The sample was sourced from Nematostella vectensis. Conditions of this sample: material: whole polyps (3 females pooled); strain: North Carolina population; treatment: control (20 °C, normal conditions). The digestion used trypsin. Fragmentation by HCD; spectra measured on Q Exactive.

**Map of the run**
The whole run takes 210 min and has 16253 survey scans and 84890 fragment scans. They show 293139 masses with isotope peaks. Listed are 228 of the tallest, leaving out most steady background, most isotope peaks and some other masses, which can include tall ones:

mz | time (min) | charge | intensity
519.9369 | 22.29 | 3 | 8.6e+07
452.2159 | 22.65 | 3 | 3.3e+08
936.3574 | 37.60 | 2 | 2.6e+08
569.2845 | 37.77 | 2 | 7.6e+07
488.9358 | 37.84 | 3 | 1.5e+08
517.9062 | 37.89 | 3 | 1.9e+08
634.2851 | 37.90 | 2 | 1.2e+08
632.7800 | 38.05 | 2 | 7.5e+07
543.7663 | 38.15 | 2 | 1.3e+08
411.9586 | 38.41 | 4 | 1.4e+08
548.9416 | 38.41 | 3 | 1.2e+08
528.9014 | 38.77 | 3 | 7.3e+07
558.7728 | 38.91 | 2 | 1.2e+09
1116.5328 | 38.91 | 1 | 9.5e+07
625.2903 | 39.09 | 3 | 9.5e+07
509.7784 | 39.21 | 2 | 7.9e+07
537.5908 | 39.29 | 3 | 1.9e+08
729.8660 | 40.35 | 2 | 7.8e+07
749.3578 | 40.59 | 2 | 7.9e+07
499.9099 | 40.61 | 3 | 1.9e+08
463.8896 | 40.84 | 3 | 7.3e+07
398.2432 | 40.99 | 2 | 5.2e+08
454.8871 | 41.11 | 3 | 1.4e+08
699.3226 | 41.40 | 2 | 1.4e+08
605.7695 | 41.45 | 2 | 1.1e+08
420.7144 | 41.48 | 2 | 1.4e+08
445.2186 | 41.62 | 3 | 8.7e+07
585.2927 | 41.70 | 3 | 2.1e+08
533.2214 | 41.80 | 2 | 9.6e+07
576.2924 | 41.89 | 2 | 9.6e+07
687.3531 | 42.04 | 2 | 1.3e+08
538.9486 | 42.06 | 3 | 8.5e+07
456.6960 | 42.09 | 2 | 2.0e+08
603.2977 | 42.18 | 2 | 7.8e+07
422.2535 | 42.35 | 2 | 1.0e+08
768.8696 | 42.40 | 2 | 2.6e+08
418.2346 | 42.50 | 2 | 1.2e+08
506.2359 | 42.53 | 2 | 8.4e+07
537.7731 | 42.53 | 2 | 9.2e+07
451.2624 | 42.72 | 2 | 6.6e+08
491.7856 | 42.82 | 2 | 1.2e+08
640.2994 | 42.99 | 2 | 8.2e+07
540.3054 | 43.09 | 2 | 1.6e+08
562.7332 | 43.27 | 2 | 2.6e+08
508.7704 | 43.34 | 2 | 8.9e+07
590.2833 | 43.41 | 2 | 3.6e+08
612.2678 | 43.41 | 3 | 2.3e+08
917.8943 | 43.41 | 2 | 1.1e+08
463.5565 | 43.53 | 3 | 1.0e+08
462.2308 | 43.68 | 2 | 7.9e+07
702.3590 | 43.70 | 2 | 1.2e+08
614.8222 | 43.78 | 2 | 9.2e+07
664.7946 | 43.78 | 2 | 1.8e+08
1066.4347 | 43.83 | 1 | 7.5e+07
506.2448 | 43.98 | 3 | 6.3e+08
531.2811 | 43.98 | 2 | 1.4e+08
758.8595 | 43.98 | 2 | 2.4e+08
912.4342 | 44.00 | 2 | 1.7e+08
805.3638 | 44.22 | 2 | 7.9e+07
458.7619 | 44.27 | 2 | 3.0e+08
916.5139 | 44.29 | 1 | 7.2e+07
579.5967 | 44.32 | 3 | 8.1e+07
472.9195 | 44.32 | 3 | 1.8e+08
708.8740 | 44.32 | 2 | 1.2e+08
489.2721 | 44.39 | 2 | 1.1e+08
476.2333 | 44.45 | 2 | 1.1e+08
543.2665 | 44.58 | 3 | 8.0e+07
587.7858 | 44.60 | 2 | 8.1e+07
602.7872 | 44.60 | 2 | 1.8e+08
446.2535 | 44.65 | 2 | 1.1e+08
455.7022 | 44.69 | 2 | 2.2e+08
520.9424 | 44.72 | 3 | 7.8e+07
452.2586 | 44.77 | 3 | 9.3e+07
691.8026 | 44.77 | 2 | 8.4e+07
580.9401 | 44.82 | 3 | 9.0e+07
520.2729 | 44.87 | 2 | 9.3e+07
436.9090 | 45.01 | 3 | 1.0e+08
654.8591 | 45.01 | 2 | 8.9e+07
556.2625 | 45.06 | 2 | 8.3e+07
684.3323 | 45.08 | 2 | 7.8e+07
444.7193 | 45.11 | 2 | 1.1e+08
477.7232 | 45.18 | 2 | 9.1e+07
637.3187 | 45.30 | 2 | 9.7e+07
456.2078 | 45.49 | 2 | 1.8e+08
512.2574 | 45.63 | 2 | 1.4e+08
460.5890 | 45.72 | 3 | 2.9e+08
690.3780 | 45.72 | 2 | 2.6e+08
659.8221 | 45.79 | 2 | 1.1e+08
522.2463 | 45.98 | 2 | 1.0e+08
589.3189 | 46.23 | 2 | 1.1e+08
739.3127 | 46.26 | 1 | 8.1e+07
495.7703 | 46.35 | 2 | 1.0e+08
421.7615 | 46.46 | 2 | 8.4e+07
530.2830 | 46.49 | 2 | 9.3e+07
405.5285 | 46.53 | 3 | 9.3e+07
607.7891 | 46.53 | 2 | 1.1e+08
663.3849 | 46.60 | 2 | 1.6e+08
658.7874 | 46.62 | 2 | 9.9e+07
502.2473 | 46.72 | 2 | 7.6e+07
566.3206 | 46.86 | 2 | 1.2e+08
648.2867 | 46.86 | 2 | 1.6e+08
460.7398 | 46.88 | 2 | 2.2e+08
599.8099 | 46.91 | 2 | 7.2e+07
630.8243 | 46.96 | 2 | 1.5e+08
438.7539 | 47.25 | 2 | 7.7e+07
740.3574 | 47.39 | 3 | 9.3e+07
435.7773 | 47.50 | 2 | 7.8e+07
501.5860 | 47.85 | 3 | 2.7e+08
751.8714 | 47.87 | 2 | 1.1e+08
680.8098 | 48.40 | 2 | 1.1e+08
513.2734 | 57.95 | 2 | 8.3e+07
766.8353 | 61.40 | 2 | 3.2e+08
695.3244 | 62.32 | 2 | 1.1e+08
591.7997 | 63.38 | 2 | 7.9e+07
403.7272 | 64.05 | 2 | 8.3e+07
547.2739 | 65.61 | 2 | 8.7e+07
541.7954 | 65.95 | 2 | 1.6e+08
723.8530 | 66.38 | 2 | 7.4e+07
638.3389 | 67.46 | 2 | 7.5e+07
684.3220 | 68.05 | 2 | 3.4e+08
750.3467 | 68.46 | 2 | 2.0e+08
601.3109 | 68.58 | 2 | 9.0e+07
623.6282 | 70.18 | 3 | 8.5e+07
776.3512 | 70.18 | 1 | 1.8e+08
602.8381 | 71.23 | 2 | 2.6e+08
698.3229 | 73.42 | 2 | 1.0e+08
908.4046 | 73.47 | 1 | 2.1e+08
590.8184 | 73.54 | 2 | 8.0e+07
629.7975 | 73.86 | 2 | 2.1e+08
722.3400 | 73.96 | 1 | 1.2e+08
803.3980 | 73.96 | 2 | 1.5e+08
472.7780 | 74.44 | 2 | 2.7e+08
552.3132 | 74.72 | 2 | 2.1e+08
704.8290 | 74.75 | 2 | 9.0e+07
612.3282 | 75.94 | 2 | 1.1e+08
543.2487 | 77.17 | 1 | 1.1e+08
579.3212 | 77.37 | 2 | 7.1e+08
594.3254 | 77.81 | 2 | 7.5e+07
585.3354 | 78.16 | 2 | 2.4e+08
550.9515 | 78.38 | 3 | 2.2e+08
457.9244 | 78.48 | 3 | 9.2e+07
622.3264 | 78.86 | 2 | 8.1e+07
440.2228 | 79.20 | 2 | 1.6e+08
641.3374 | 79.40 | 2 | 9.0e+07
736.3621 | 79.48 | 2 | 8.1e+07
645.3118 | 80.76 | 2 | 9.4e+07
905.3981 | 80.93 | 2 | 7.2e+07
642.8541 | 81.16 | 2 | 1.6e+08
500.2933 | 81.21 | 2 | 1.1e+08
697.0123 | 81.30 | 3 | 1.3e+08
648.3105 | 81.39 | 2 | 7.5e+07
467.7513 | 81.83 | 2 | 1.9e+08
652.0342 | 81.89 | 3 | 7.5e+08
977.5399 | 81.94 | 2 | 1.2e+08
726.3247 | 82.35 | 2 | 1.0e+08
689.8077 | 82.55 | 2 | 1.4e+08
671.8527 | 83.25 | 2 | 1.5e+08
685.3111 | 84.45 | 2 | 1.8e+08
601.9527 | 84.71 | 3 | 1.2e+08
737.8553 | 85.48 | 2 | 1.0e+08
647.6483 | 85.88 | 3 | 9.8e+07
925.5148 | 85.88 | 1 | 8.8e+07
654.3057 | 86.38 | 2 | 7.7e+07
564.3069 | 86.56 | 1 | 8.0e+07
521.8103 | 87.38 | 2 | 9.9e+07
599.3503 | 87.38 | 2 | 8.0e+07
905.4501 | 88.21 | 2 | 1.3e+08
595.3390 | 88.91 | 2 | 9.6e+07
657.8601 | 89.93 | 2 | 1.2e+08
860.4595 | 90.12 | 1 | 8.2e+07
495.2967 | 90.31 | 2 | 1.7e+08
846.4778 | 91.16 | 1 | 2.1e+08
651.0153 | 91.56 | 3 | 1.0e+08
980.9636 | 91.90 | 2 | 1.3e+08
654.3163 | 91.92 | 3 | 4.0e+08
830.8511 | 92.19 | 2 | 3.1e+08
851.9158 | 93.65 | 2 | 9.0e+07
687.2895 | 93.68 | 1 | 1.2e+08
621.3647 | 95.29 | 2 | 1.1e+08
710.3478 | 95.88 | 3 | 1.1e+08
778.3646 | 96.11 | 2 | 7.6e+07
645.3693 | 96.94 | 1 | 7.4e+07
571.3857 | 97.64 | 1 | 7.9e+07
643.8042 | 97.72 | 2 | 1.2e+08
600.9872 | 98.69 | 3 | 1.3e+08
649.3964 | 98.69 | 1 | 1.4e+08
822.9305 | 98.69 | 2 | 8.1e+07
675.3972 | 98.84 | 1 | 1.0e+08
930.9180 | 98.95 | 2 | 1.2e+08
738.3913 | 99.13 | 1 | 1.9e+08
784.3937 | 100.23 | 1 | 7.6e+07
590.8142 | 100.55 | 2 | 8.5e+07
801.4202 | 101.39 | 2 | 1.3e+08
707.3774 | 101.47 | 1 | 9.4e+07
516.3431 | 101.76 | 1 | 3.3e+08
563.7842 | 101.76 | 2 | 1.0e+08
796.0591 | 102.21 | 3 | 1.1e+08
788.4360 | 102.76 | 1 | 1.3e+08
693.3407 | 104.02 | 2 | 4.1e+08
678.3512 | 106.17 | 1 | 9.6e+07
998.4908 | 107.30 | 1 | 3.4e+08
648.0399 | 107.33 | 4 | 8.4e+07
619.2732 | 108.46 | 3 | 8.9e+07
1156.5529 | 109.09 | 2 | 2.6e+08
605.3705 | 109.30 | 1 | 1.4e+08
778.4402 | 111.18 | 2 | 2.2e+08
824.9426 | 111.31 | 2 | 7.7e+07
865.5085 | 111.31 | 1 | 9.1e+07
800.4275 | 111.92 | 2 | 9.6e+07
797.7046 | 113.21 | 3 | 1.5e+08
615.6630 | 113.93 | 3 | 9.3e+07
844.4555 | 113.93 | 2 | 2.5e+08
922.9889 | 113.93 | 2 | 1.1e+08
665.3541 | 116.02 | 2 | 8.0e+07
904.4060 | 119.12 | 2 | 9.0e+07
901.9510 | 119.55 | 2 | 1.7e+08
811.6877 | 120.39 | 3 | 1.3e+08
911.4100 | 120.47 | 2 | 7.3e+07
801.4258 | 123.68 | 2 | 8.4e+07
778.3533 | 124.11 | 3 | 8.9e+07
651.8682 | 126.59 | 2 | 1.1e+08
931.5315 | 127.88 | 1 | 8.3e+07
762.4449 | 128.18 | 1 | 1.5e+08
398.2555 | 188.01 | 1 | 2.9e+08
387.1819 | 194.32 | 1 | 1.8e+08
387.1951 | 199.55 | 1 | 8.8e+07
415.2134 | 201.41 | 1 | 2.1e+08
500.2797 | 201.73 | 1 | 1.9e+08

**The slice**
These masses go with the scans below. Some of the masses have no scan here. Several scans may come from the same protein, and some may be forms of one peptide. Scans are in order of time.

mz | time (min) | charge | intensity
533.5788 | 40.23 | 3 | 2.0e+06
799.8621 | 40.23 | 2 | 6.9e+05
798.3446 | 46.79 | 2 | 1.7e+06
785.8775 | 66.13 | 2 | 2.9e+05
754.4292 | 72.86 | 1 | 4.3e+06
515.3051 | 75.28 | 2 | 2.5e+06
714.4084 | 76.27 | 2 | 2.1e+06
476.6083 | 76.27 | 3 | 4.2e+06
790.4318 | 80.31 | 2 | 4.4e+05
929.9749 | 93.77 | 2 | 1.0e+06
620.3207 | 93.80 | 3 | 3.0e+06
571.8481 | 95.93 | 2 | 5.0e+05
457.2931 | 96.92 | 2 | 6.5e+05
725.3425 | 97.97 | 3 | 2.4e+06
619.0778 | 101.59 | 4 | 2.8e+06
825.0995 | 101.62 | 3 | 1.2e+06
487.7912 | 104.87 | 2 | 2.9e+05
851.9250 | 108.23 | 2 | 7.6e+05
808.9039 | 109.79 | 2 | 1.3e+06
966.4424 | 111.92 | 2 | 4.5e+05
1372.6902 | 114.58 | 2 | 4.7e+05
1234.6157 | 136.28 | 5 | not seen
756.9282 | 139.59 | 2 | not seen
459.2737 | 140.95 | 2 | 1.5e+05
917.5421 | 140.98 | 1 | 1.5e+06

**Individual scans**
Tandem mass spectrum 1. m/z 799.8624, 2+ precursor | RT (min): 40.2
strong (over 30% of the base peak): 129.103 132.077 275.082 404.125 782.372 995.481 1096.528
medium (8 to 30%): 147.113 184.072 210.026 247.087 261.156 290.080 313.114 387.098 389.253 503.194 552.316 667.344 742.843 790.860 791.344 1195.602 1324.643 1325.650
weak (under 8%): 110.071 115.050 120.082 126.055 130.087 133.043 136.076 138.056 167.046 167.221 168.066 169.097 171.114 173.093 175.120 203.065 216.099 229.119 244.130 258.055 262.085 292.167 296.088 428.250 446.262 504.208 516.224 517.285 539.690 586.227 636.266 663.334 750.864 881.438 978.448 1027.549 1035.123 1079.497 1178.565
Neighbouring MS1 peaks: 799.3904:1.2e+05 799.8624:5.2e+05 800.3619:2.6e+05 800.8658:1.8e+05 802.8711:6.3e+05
Ions assigned: 129.103 (y1-H2O+), 130.087 (y1-NH3+), 133.043 (imm C(cam)), 136.076 (imm Y), 147.113 (y1+), 216.099 (internal-TN), 229.119 (internal-EV), 244.130 (y2-NH3+), 247.087 (a2+), 258.055 (b2-NH3+), 261.156 (y2+), 262.085 (internal-C(cam)E-CO), 275.082 (b2+), 290.080 (internal-C(cam)E), 292.167 (internal-YK), 387.098 (b3-NH3+), 389.253 (y3+), 404.125 (b3+), 503.194 (b4+), 552.316 (y4+), 586.227 (b5-H2O+), 667.344 (y5+), 742.843 (y12++), 782.372 (y6+), 790.860 (p-H2O++), 791.344 (p-NH3++), 881.438 (y7+), 978.448 (y8-NH3+), 995.481 (y8+), 1079.497 (y9-NH3+), 1096.528 (y9+), 1178.565 (y10-NH3+), 1195.602 (y10+), 1324.643 (y11+), 1325.650 (y11+ M+1)
Best match: NC(cam)EVTNVDDYKNK (99%)
From: Acidic leucine-rich nuclear phosphoprotein 32 family member A (NEMVEDRAFT_v1g104042, A7S469)

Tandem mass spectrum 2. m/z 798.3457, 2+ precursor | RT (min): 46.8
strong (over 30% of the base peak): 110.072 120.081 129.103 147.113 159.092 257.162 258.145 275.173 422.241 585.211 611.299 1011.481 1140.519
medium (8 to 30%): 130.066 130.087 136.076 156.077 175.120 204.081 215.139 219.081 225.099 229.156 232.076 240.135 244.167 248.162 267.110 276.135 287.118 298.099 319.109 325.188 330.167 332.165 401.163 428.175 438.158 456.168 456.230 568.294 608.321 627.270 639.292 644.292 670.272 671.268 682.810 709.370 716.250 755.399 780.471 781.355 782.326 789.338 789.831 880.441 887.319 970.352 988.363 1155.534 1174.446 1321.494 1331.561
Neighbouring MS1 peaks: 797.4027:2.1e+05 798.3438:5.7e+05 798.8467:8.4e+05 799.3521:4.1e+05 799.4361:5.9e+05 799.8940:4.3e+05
Ions assigned: 110.072 (imm H), 120.081 (imm F), 129.103 (y1-H2O+), 130.087 (y1-NH3+), 147.113 (y1+), 159.092 (imm W), 204.081 (a2+), 225.099 (internal-SH), 232.076 (b2+), 257.162 (y2-H2O+), 258.145 (y2-NH3+), 267.110 (internal-HE), 275.173 (y2+), 276.135 (internal-FQ), 319.109 (b3+), 422.241 (y3+), 428.175 (a4+), 438.158 (b4-H2O+), 456.168 (b4+), 585.211 (b5+), 608.321 (y4+), 639.292 (y10++), 682.810 (y11++), 709.370 (y5+), 716.250 (b6+), 789.338 (p-H2O++), 789.831 (p-NH3++), 880.441 (y7+), 887.319 (b8+), 970.352 (b9-H2O+), 988.363 (b9+), 1011.481 (y8+), 1140.519 (y9+), 1174.446 (b10+)
Best match: C(cam)ASHEMGNTWFQK (99%)
From: VWFA domain-containing protein (NEMVEDRAFT_v1g225879, A8DW18)

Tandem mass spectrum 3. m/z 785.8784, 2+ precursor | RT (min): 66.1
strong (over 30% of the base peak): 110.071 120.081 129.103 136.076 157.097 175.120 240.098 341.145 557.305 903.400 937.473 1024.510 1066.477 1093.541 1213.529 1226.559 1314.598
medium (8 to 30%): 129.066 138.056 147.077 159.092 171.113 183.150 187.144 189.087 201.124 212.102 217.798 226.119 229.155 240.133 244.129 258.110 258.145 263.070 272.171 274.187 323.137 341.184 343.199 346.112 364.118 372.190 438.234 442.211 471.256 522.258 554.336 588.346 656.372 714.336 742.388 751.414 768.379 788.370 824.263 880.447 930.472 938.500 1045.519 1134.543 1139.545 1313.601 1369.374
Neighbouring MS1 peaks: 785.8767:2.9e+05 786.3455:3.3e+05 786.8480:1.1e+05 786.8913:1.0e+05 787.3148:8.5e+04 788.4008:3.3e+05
Ions assigned: 129.103 (a2+), 136.076 (imm Y), 157.097 (b2+), 175.120 (y1+), 240.133 (b3-H2O+), 258.145 (b3+), 274.187 (y2+), 588.346 (y5+), 751.414 (y6+), 880.447 (y7+), 937.473 (y8+), 1024.510 (y9+), 1139.545 (y10+), 1226.559 (y11+), 1313.601 (y12+)
Best match: GVTSSDSGEYSLNVR (99%)
From: Uncharacterized protein (NEMVEDRAFT_v1g197457, A7RI46)

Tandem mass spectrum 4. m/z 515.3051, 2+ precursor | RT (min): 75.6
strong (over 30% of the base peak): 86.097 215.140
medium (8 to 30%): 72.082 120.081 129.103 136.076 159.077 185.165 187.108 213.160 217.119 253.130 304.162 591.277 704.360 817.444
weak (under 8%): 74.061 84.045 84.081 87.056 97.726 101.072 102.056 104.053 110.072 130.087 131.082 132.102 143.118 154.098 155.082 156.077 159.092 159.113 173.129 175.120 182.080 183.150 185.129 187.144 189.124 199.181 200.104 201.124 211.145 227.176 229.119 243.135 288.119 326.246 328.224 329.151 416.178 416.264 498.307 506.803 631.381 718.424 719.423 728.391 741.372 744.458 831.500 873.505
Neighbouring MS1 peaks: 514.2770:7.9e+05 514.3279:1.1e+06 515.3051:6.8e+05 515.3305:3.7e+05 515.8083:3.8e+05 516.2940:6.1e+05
Ions assigned: 72.082 (imm V), 74.061 (imm T), 84.045 (imm E-H2O), 86.097 (imm L/I), 102.056 (imm E), 175.120 (y1+), 185.165 (a2+), 213.160 (b2+), 288.119 (internal-TAD), 304.162 (y2+), 326.246 (b3+), 328.224 (internal-LLT), 591.277 (y5+), 704.360 (y6+), 817.444 (y7+)
Best match: VLLLTADER (65%) or something unlisted (35%)
From: VWFA domain-containing protein (NEMVEDRAFT_v1g225879, A8DW18), if the peptide is right

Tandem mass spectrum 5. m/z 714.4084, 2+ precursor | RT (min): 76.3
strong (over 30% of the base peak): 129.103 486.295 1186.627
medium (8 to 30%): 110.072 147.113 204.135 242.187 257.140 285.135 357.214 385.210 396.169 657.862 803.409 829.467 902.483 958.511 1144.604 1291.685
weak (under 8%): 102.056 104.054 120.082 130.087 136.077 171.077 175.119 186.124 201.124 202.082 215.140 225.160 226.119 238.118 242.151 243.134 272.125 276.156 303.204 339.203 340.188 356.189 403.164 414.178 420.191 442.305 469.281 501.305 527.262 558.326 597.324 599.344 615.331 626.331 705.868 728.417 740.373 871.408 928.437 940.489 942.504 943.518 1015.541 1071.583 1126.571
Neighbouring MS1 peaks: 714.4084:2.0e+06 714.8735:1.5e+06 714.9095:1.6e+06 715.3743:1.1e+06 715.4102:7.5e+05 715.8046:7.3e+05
Ions assigned: 102.056 (imm E), 129.103 (y1-H2O+), 130.087 (y1-NH3+), 147.113 (y1+), 225.160 (b2-NH3+), 242.187 (b2+), 276.156 (y2+), 339.203 (b3-H2O+), 340.188 (b3-NH3+), 357.214 (b3+), 486.295 (y4+), 597.324 (y5-H2O+), 599.344 (b5+), 615.331 (y5+), 657.862 (y11++), 728.417 (y6+), 829.467 (y7+), 940.489 (y8-H2O+), 942.504 (b8+), 958.511 (y8+), 1071.583 (y9+), 1186.627 (y10+)
Best match: IKDLETLEPLEK (99%)
From: Acidic leucine-rich nuclear phosphoprotein 32 family member A (NEMVEDRAFT_v1g104042, A7S469)

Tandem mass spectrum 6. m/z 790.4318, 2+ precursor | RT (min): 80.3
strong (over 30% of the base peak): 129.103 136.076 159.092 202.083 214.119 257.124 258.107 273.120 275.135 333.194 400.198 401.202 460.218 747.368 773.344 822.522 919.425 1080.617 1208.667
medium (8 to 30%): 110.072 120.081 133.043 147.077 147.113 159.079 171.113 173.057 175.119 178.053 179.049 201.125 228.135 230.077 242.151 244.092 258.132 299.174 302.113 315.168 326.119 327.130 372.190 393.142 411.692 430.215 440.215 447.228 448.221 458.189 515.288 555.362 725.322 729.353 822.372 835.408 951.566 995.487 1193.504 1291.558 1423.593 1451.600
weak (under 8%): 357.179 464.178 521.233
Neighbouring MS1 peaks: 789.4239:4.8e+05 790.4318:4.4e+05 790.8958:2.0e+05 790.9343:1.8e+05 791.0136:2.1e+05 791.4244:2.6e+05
Ions assigned: 175.119 (y1+), 202.083 (b2+), 228.135 (internal-AVG), 273.120 (b3+), 299.174 (internal-AVQ), 357.179 (internal-VQE), 372.190 (b4+), 555.362 (y5+), 822.522 (y8+), 951.566 (y9+), 1080.617 (y10+), 1208.667 (y11+)
Best match: SNAVQEEPAVGPILR (99%)
From: Uncharacterized protein (NEMVEDRAFT_v1g197457, A7RI46)

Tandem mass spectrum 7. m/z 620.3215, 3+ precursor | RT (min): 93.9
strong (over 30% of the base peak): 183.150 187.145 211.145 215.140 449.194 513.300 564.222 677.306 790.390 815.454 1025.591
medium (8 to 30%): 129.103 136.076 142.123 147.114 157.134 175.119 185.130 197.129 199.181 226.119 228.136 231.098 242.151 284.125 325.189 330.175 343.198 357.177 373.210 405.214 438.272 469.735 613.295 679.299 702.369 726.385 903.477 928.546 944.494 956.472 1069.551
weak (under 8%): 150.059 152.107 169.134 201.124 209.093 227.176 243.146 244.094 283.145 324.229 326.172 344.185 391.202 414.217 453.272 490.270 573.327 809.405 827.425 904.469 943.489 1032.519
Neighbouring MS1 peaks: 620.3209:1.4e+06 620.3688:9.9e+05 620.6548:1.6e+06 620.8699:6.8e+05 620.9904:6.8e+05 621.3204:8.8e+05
Ions assigned: 175.119 (y1+), 226.119 (b2-NH3+), 243.146 (b2+), 284.125 (internal-PGE), 330.175 (b3+), 405.214 (b8-H2O++), 414.217 (b8++), 449.194 (y3+), 469.735 (b9-H2O++), 564.222 (y4+), 613.295 (b6+), 677.306 (y5+), 726.385 (b7+), 790.390 (y6+), 827.425 (b8+), 903.477 (y7+), 956.472 (b9+), 1032.519 (y8+), 1069.551 (b10+)
Best match: NKSPGEITELILDNC(cam)R (99%)
From: Acidic leucine-rich nuclear phosphoprotein 32 family member A (NEMVEDRAFT_v1g104042, A7S469)

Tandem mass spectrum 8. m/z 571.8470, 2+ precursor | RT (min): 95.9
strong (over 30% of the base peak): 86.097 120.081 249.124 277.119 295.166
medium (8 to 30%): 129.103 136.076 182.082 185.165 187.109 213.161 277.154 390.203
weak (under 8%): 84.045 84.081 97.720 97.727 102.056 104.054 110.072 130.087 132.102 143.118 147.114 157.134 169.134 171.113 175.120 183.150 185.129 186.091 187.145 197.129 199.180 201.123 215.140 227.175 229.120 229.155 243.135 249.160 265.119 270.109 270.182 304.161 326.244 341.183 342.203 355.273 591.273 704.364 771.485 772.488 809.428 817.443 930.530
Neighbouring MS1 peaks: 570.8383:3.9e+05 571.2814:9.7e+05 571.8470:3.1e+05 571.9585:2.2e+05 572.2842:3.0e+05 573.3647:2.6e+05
Ions assigned: 84.045 (imm E-H2O), 86.097 (imm L/I), 102.056 (imm E), 175.120 (y1+), 185.165 (a2+), 213.161 (b2+), 304.161 (y2+), 326.244 (b3+), 591.273 (y5+), 704.364 (y6+), 817.443 (y7+), 930.530 (y8+)
Best match: IVLLLTADER (99%)
From: VWFA domain-containing protein (NEMVEDRAFT_v1g225879, A8DW18)

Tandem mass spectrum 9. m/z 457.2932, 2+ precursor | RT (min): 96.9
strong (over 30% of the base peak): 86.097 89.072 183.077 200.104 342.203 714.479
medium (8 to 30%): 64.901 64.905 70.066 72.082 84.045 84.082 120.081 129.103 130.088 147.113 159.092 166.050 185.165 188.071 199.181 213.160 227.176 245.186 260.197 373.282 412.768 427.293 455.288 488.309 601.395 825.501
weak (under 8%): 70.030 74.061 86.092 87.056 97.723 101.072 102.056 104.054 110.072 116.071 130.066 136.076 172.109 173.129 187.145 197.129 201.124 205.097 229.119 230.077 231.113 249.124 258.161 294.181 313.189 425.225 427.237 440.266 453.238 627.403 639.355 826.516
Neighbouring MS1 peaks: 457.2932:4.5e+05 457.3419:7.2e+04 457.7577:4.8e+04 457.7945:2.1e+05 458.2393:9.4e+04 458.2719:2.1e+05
Ions assigned: 84.045 (imm Q-NH3), 84.082 (imm K-NH3), 86.097 (imm L/I), 101.072 (imm Q), 129.103 (y1-H2O+), 130.088 (y1-NH3+), 147.113 (y1+), 172.109 (a2+), 183.077 (b2-NH3+), 199.181 (internal-IL-CO), 200.104 (b2+), 201.124 (internal-LD-CO), 227.176 (internal-IL), 229.119 (internal-LD), 260.197 (y2+), 313.189 (b3+), 342.203 (internal-ILD), 373.282 (y3+), 412.768 (y7-H2O++), 455.288 (internal-ILDL), 488.309 (y4+), 601.395 (y5+), 714.479 (y6+)
Best match: AQILDLIK (99%)
From: Calcium-transporting ATPase (NEMVEDRAFT_v1g160437, A7RM93)

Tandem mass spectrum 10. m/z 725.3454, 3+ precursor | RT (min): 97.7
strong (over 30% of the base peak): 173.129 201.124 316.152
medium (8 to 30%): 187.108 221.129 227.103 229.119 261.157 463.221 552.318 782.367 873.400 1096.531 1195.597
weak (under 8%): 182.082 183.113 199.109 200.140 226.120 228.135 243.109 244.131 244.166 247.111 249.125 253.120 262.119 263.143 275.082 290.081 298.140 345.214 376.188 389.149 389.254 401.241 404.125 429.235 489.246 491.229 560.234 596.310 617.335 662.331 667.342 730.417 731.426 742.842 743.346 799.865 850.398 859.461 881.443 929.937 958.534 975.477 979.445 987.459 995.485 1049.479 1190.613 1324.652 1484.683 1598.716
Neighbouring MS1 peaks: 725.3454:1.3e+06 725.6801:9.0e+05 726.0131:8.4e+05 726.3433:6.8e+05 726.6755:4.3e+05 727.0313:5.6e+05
Against scan 1, this peptide measures about 575.30 Da heavier. Recurring here: scan 1's y5+, y6+, y7+, y8+, y9+, y10+, y11+ and y12++.
Ions assigned: 173.129 (a2+), 183.113 (b2-H2O+), 201.124 (b2+), 229.119 (internal-LD), 244.131 (y2-NH3+), 261.157 (y2+), 262.119 (internal-FN), 275.082 (internal-NC(cam)), 290.081 (internal-C(cam)E), 298.140 (b3-H2O+), 316.152 (b3+), 376.188 (internal-DLF), 389.149 (internal-C(cam)EV), 389.254 (y3+), 401.241 (a4+), 404.125 (internal-NC(cam)E), 429.235 (b4+), 489.246 (y8-H2O++), 552.318 (y4+), 667.342 (y5+), 742.842 (y12++), 743.346 (y12++ M+1), 782.367 (y6+), 799.865 (y13++), 873.400 (y14++), 881.443 (y7+), 929.937 (y15++), 987.459 (y16++), 995.485 (y8+), 1096.531 (y9+), 1195.597 (y10+), 1324.652 (y11+), 1484.683 (y12+), 1598.716 (y13+)
Best match: SLDLFNC(cam)EVTNVDDYKNK (99%)
From: Acidic leucine-rich nuclear phosphoprotein 32 family member A (NEMVEDRAFT_v1g104042, A7S469)

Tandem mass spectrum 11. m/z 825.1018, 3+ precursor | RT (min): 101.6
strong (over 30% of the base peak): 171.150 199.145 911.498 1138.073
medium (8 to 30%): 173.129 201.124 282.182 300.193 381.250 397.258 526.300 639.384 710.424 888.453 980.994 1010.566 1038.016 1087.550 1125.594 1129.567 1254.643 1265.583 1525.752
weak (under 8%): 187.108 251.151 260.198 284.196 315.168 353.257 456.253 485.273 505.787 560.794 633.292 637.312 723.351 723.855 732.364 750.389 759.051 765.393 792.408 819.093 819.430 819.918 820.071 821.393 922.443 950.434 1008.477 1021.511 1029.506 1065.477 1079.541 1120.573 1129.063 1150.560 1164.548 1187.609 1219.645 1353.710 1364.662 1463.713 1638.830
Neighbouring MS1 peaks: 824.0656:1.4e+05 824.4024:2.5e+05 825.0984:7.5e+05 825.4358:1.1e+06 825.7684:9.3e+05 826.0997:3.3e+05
Ions assigned: 171.150 (a2+), 173.129 (internal-VT-CO), 187.108 (internal-VS), 199.145 (b2+), 201.124 (internal-VT), 251.151 (internal-HL), 260.198 (y2+), 282.182 (b3-H2O+), 300.193 (b3+), 315.168 (internal-TVN), 381.250 (b4-H2O+), 397.258 (y3+), 456.253 (y8++), 505.787 (y9++), 526.300 (y4+), 560.794 (b11++), 639.384 (y5+), 710.424 (y6+), 723.351 (b14-H2O++), 723.855 (b14-NH3++), 732.364 (b14++), 759.051 (y21+++), 819.093 (p-H2O+++), 819.430 (p-H2O+++ M+1), 819.918 (y15++), 888.453 (y16++), 911.498 (y8+), 980.994 (y18++), 1010.566 (y9+), 1029.506 (y19-NH3++), 1038.016 (y19++), 1087.550 (y20++), 1120.573 (b11+), 1125.594 (y10+), 1129.063 (y21-H2O++), 1129.567 (y21-NH3++), 1138.073 (y21++), 1187.609 (y22++), 1219.645 (b12+), 1254.643 (y11+), 1353.710 (y12+), 1463.713 (b14+), 1525.752 (y14+), 1638.830 (y15+)
Best match: VVTVNGQHLGDVEDVSNAIEHLK (99%)
From: VWFA domain-containing protein (NEMVEDRAFT_v1g225879, A8DW18)

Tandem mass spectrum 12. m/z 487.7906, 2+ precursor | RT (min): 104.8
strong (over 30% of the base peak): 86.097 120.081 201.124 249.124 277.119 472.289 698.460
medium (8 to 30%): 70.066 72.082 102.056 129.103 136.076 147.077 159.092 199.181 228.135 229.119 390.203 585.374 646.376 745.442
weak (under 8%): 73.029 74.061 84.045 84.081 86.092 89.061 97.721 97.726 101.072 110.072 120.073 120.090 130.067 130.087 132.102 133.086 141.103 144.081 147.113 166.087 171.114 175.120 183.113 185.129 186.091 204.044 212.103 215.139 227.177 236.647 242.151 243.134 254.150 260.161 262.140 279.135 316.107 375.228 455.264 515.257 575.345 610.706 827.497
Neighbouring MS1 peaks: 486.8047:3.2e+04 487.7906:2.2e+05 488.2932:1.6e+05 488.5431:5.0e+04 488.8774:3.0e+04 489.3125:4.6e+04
Ions assigned: 70.066 (imm P), 84.045 (imm E-H2O), 86.097 (imm L/I), 102.056 (imm E), 120.081 (imm F), 175.120 (y1+), 183.113 (internal-SL-H2O), 199.181 (internal-LI-CO), 201.124 (internal-SL), 215.139 (internal-EL-CO), 227.177 (internal-LI), 228.135 (y4-NH3++), 236.647 (y4++), 243.134 (internal-EL), 249.124 (a2+), 277.119 (b2+), 390.203 (b3+), 455.264 (y4-NH3+), 472.289 (y4+), 585.374 (y5+), 698.460 (y6+), 827.497 (y7+)
Best match: FELIPSLR (99%)
From: Acidic leucine-rich nuclear phosphoprotein 32 family member A (NEMVEDRAFT_v1g104042, A7S469)

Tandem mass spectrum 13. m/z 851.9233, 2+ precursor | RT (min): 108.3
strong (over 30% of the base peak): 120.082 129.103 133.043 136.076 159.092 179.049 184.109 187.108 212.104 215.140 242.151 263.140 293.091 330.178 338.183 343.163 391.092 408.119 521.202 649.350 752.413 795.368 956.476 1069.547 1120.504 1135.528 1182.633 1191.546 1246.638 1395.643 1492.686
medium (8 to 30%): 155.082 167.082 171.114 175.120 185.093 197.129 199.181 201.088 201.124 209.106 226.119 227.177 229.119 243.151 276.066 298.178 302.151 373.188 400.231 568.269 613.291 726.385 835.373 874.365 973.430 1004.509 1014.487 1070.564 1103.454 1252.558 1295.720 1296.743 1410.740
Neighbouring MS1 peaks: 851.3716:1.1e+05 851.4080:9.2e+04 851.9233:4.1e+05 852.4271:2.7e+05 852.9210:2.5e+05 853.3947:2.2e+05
Against scan 7, this peptide measures about 156.11 Da lighter. Recurring here: that scan's b3+, b6+, b7+, b9+ and b10+. Moved by the same mass: scan 7's y3+ to 293.091 (y2+ here), y4+ to 408.119 (y3+ here), y5+ to 521.202 (y4+ here).
Ions assigned: 133.043 (imm C(cam)), 179.049 (y1+), 226.119 (b2-NH3+), 276.066 (y2-NH3+), 293.091 (y2+), 330.178 (b3+), 343.163 (internal-LDN), 391.092 (y3-NH3+), 408.119 (y3+), 521.202 (y4+), 613.291 (b6+), 726.385 (b7+), 956.476 (b9+), 1069.547 (b10+), 1182.633 (b11+), 1295.720 (b12+), 1410.740 (b13+)
Best match: NKSPGEITELILDNC(cam) (99%)
From: Acidic leucine-rich nuclear phosphoprotein 32 family member A (NEMVEDRAFT_v1g104042, A7S469)

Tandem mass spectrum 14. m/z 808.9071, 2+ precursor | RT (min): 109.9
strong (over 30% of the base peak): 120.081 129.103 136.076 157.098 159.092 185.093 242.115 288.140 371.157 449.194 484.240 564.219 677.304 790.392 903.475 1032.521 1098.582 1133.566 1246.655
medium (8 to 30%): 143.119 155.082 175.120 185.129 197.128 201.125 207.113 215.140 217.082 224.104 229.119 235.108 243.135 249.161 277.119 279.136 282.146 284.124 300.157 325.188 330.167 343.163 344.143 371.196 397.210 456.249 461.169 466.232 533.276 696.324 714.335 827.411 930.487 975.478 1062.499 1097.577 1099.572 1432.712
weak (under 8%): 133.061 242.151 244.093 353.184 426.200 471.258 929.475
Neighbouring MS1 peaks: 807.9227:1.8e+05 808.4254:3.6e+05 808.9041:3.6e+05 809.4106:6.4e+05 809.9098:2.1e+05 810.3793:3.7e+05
Against scan 7, this peptide measures about 242.14 Da lighter. The peaks in common include that scan's y1+, y3+, y4+, y5+, y6+, y7+ and y8+. Shifted by that mass: that scan's b6+ to 371.157 (b4+ here), b7+ to 484.240 (b5+ here), b9+ to 714.335 (b7+ here), b10+ to 827.411 (b8+ here).
Ions assigned: 155.082 (internal-PG), 157.098 (a2+), 175.120 (y1+), 185.093 (b2+), 197.128 (internal-IT-H2O), 201.125 (internal-LD-CO), 215.140 (internal-IT), 224.104 (b3-H2O+), 229.119 (internal-LD), 242.115 (b3+), 243.135 (internal-EI), 282.146 (internal-GEI-H2O), 284.124 (internal-PGE), 300.157 (internal-GEI), 343.163 (a4+), 371.157 (b4+), 397.210 (internal-PGEI), 449.194 (y3+), 456.249 (a5+), 466.232 (b5-H2O+), 484.240 (b5+), 564.219 (y4+), 677.304 (y5+), 696.324 (b7-H2O+), 714.335 (b7+), 790.392 (y6+), 827.411 (b8+), 903.475 (y7+), 1032.521 (y8+), 1133.566 (y9+), 1246.655 (y10+), 1432.712 (y12+)
Best match: SPGEITELILDNC(cam)R (99%)
From: Acidic leucine-rich nuclear phosphoprotein 32 family member A (NEMVEDRAFT_v1g104042, A7S469)

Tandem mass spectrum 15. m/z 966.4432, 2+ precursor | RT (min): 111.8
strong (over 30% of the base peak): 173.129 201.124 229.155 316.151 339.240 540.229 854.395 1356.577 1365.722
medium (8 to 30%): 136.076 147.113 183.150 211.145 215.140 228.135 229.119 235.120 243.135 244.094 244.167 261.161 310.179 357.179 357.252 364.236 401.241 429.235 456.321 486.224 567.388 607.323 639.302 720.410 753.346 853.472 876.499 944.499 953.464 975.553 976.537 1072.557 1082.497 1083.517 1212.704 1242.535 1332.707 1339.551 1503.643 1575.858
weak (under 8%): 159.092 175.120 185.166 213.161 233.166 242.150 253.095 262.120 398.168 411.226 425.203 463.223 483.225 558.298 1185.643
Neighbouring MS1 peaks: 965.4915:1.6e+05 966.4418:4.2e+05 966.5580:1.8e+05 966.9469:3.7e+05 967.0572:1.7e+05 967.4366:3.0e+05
Relative to scan 10, the neutral mass is about 242.14 Da lighter. Shared peaks include that scan's b2+, b3+ and b4+. Shifted by that mass: that scan's y3+ to 147.113 (y1+ here), y4+ to 310.179 (y2+ here), y5+ to 425.203 (y3+ here), y6+ to 540.229 (y4+ here), y7+ to 639.302 (y5+ here).
Ions assigned: 136.076 (imm Y), 147.113 (y1+), 173.129 (a2+), 201.124 (b2+), 229.119 (internal-LD), 233.166 (internal-LF-CO), 261.161 (internal-LF), 262.120 (internal-FN), 310.179 (y2+), 316.151 (b3+), 401.241 (a4+), 411.226 (b4-H2O+), 425.203 (y3+), 429.235 (b4+), 540.229 (y4+), 558.298 (b5-H2O+), 639.302 (y5+), 753.346 (y6+), 854.395 (y7+), 953.464 (y8+), 1082.497 (y9+), 1242.535 (y10+), 1339.551 (y11-NH3+), 1356.577 (y11+), 1503.643 (y12+)
Best match: SLDLFNC(cam)EVTNVDDYK (99%)
From: Acidic leucine-rich nuclear phosphoprotein 32 family member A (NEMVEDRAFT_v1g104042, A7S469)

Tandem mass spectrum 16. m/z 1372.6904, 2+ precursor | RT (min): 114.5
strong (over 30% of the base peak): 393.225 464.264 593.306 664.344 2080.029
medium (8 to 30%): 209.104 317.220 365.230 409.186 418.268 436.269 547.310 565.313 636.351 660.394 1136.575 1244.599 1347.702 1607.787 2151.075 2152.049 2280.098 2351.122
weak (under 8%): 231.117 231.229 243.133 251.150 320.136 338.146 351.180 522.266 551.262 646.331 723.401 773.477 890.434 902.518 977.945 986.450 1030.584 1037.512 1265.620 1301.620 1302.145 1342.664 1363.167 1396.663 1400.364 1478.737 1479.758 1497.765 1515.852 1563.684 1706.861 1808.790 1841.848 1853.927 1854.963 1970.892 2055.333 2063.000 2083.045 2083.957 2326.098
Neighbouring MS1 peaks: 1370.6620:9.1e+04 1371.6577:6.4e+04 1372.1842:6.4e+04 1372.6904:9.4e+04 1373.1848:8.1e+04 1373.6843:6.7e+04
Ions assigned: none made
Best match: unidentified

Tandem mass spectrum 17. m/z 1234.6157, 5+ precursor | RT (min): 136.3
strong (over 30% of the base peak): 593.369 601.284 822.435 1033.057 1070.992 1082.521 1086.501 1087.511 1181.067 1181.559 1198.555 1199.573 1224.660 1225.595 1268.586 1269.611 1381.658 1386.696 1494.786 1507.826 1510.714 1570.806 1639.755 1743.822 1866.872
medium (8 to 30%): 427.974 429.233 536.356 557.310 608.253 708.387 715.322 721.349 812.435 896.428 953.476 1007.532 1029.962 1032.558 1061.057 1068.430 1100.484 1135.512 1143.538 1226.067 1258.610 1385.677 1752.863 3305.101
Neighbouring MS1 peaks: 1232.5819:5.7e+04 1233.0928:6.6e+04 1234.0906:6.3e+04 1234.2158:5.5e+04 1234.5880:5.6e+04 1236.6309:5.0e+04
Ions assigned: none made
Best match: no confident match

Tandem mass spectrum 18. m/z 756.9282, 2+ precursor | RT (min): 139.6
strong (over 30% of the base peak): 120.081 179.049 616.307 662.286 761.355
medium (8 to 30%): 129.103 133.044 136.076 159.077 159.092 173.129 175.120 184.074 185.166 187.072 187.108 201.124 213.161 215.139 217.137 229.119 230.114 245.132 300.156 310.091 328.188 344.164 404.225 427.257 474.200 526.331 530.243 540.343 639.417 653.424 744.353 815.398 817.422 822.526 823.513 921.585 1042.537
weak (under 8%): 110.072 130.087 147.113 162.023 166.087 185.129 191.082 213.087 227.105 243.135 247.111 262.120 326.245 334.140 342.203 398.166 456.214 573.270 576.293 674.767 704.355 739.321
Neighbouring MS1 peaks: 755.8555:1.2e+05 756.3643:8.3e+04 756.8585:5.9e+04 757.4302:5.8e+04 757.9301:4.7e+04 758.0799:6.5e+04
Ions assigned: 185.166 (a2+), 213.161 (b2+), 328.188 (b3+), 427.257 (b4+), 526.331 (b5+), 639.417 (b6+), 662.286 (y6+), 761.355 (y7+)
Best match: LVDVVLIVPETQGM (99%)
From: VWFA domain-containing protein (NEMVEDRAFT_v1g225879, A8DW18)

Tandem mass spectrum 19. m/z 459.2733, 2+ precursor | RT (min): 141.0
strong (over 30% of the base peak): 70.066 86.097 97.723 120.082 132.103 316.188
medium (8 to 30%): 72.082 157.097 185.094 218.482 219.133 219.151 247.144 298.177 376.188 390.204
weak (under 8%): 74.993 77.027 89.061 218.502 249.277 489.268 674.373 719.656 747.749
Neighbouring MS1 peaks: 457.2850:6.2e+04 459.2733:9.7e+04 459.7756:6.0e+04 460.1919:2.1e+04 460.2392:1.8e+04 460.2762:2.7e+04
Ions assigned: 70.066 (imm P), 72.082 (imm V), 86.097 (imm L/I), 120.082 (imm F), 132.103 (y1+), 157.097 (internal-PS-CO), 185.094 (internal-PS), 219.133 (y2+), 219.151 (a2+), 247.144 (b2+), 298.177 (y3-H2O+), 316.188 (y3+), 376.188 (b3+), 390.204 (internal-FEL), 489.268 (b4+)
Best match: VFELIPSL (99%)
From: Acidic leucine-rich nuclear phosphoprotein 32 family member A (NEMVEDRAFT_v1g104042, A7S469)

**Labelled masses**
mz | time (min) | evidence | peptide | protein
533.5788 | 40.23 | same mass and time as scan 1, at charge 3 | NC(cam)EVTNVDDYKNK | Acidic leucine-rich nuclear phosphoprotein 32 family member A (A7S469)
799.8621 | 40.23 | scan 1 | NC(cam)EVTNVDDYKNK | Acidic leucine-rich nuclear phosphoprotein 32 family member A (A7S469)
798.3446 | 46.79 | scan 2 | C(cam)ASHEMGNTWFQK | VWFA domain-containing protein (A8DW18)
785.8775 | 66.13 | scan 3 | GVTSSDSGEYSLNVR | Uncharacterized protein (A7RI46)
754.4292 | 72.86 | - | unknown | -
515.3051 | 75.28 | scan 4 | VLLLTADER (uncertain) | VWFA domain-containing protein (A8DW18), if the peptide is right
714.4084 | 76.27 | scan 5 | IKDLETLEPLEK | Acidic leucine-rich nuclear phosphoprotein 32 family member A (A7S469)
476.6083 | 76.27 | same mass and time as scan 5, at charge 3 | IKDLETLEPLEK | Acidic leucine-rich nuclear phosphoprotein 32 family member A (A7S469)
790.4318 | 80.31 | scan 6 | SNAVQEEPAVGPILR | Uncharacterized protein (A7RI46)
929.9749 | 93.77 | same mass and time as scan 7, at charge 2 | NKSPGEITELILDNC(cam)R | Acidic leucine-rich nuclear phosphoprotein 32 family member A (A7S469)
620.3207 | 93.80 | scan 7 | NKSPGEITELILDNC(cam)R | Acidic leucine-rich nuclear phosphoprotein 32 family member A (A7S469)
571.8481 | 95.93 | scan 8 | IVLLLTADER | VWFA domain-containing protein (A8DW18)
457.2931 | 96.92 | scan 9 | AQILDLIK | Calcium-transporting ATPase (A7RM93)
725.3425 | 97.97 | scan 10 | SLDLFNC(cam)EVTNVDDYKNK | Acidic leucine-rich nuclear phosphoprotein 32 family member A (A7S469)
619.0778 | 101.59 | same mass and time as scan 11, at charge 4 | VVTVNGQHLGDVEDVSNAIEHLK | VWFA domain-containing protein (A8DW18)
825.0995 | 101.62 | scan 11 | VVTVNGQHLGDVEDVSNAIEHLK | VWFA domain-containing protein (A8DW18)
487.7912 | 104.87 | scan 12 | FELIPSLR | Acidic leucine-rich nuclear phosphoprotein 32 family member A (A7S469)
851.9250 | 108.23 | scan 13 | NKSPGEITELILDNC(cam) | Acidic leucine-rich nuclear phosphoprotein 32 family member A (A7S469)
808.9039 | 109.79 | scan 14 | SPGEITELILDNC(cam)R | Acidic leucine-rich nuclear phosphoprotein 32 family member A (A7S469)
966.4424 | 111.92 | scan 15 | SLDLFNC(cam)EVTNVDDYK | Acidic leucine-rich nuclear phosphoprotein 32 family member A (A7S469)
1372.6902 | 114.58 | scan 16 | unknown | -
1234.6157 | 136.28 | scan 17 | unknown | -
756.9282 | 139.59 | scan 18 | LVDVVLIVPETQGM | VWFA domain-containing protein (A8DW18)
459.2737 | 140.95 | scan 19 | VFELIPSL | Acidic leucine-rich nuclear phosphoprotein 32 family member A (A7S469)
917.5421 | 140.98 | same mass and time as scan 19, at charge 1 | VFELIPSL | Acidic leucine-rich nuclear phosphoprotein 32 family member A (A7S469)

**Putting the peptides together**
- Scans 1, 5, 7, 10, 12, 13, 14, 15 and 19: 9 peptides of Acidic leucine-rich nuclear phosphoprotein 32 family member A (NEMVEDRAFT_v1g104042, A7S469). These scans cover residues 11-26, 95-106 and 112-138 of its 145 residues.
- Scans 2, 8, 11 and 18: 4 peptides of VWFA domain-containing protein (NEMVEDRAFT_v1g225879, A8DW18). These scans cover residues 30-42, 46-59, 101-123 and 153-162 of its 219 residues. Scan 4 may belong here too.
- Scans 3 and 6: 2 peptides of Uncharacterized protein (NEMVEDRAFT_v1g197457, A7RI46). These scans cover residues 131-145 and 532-546 of its 811 residues.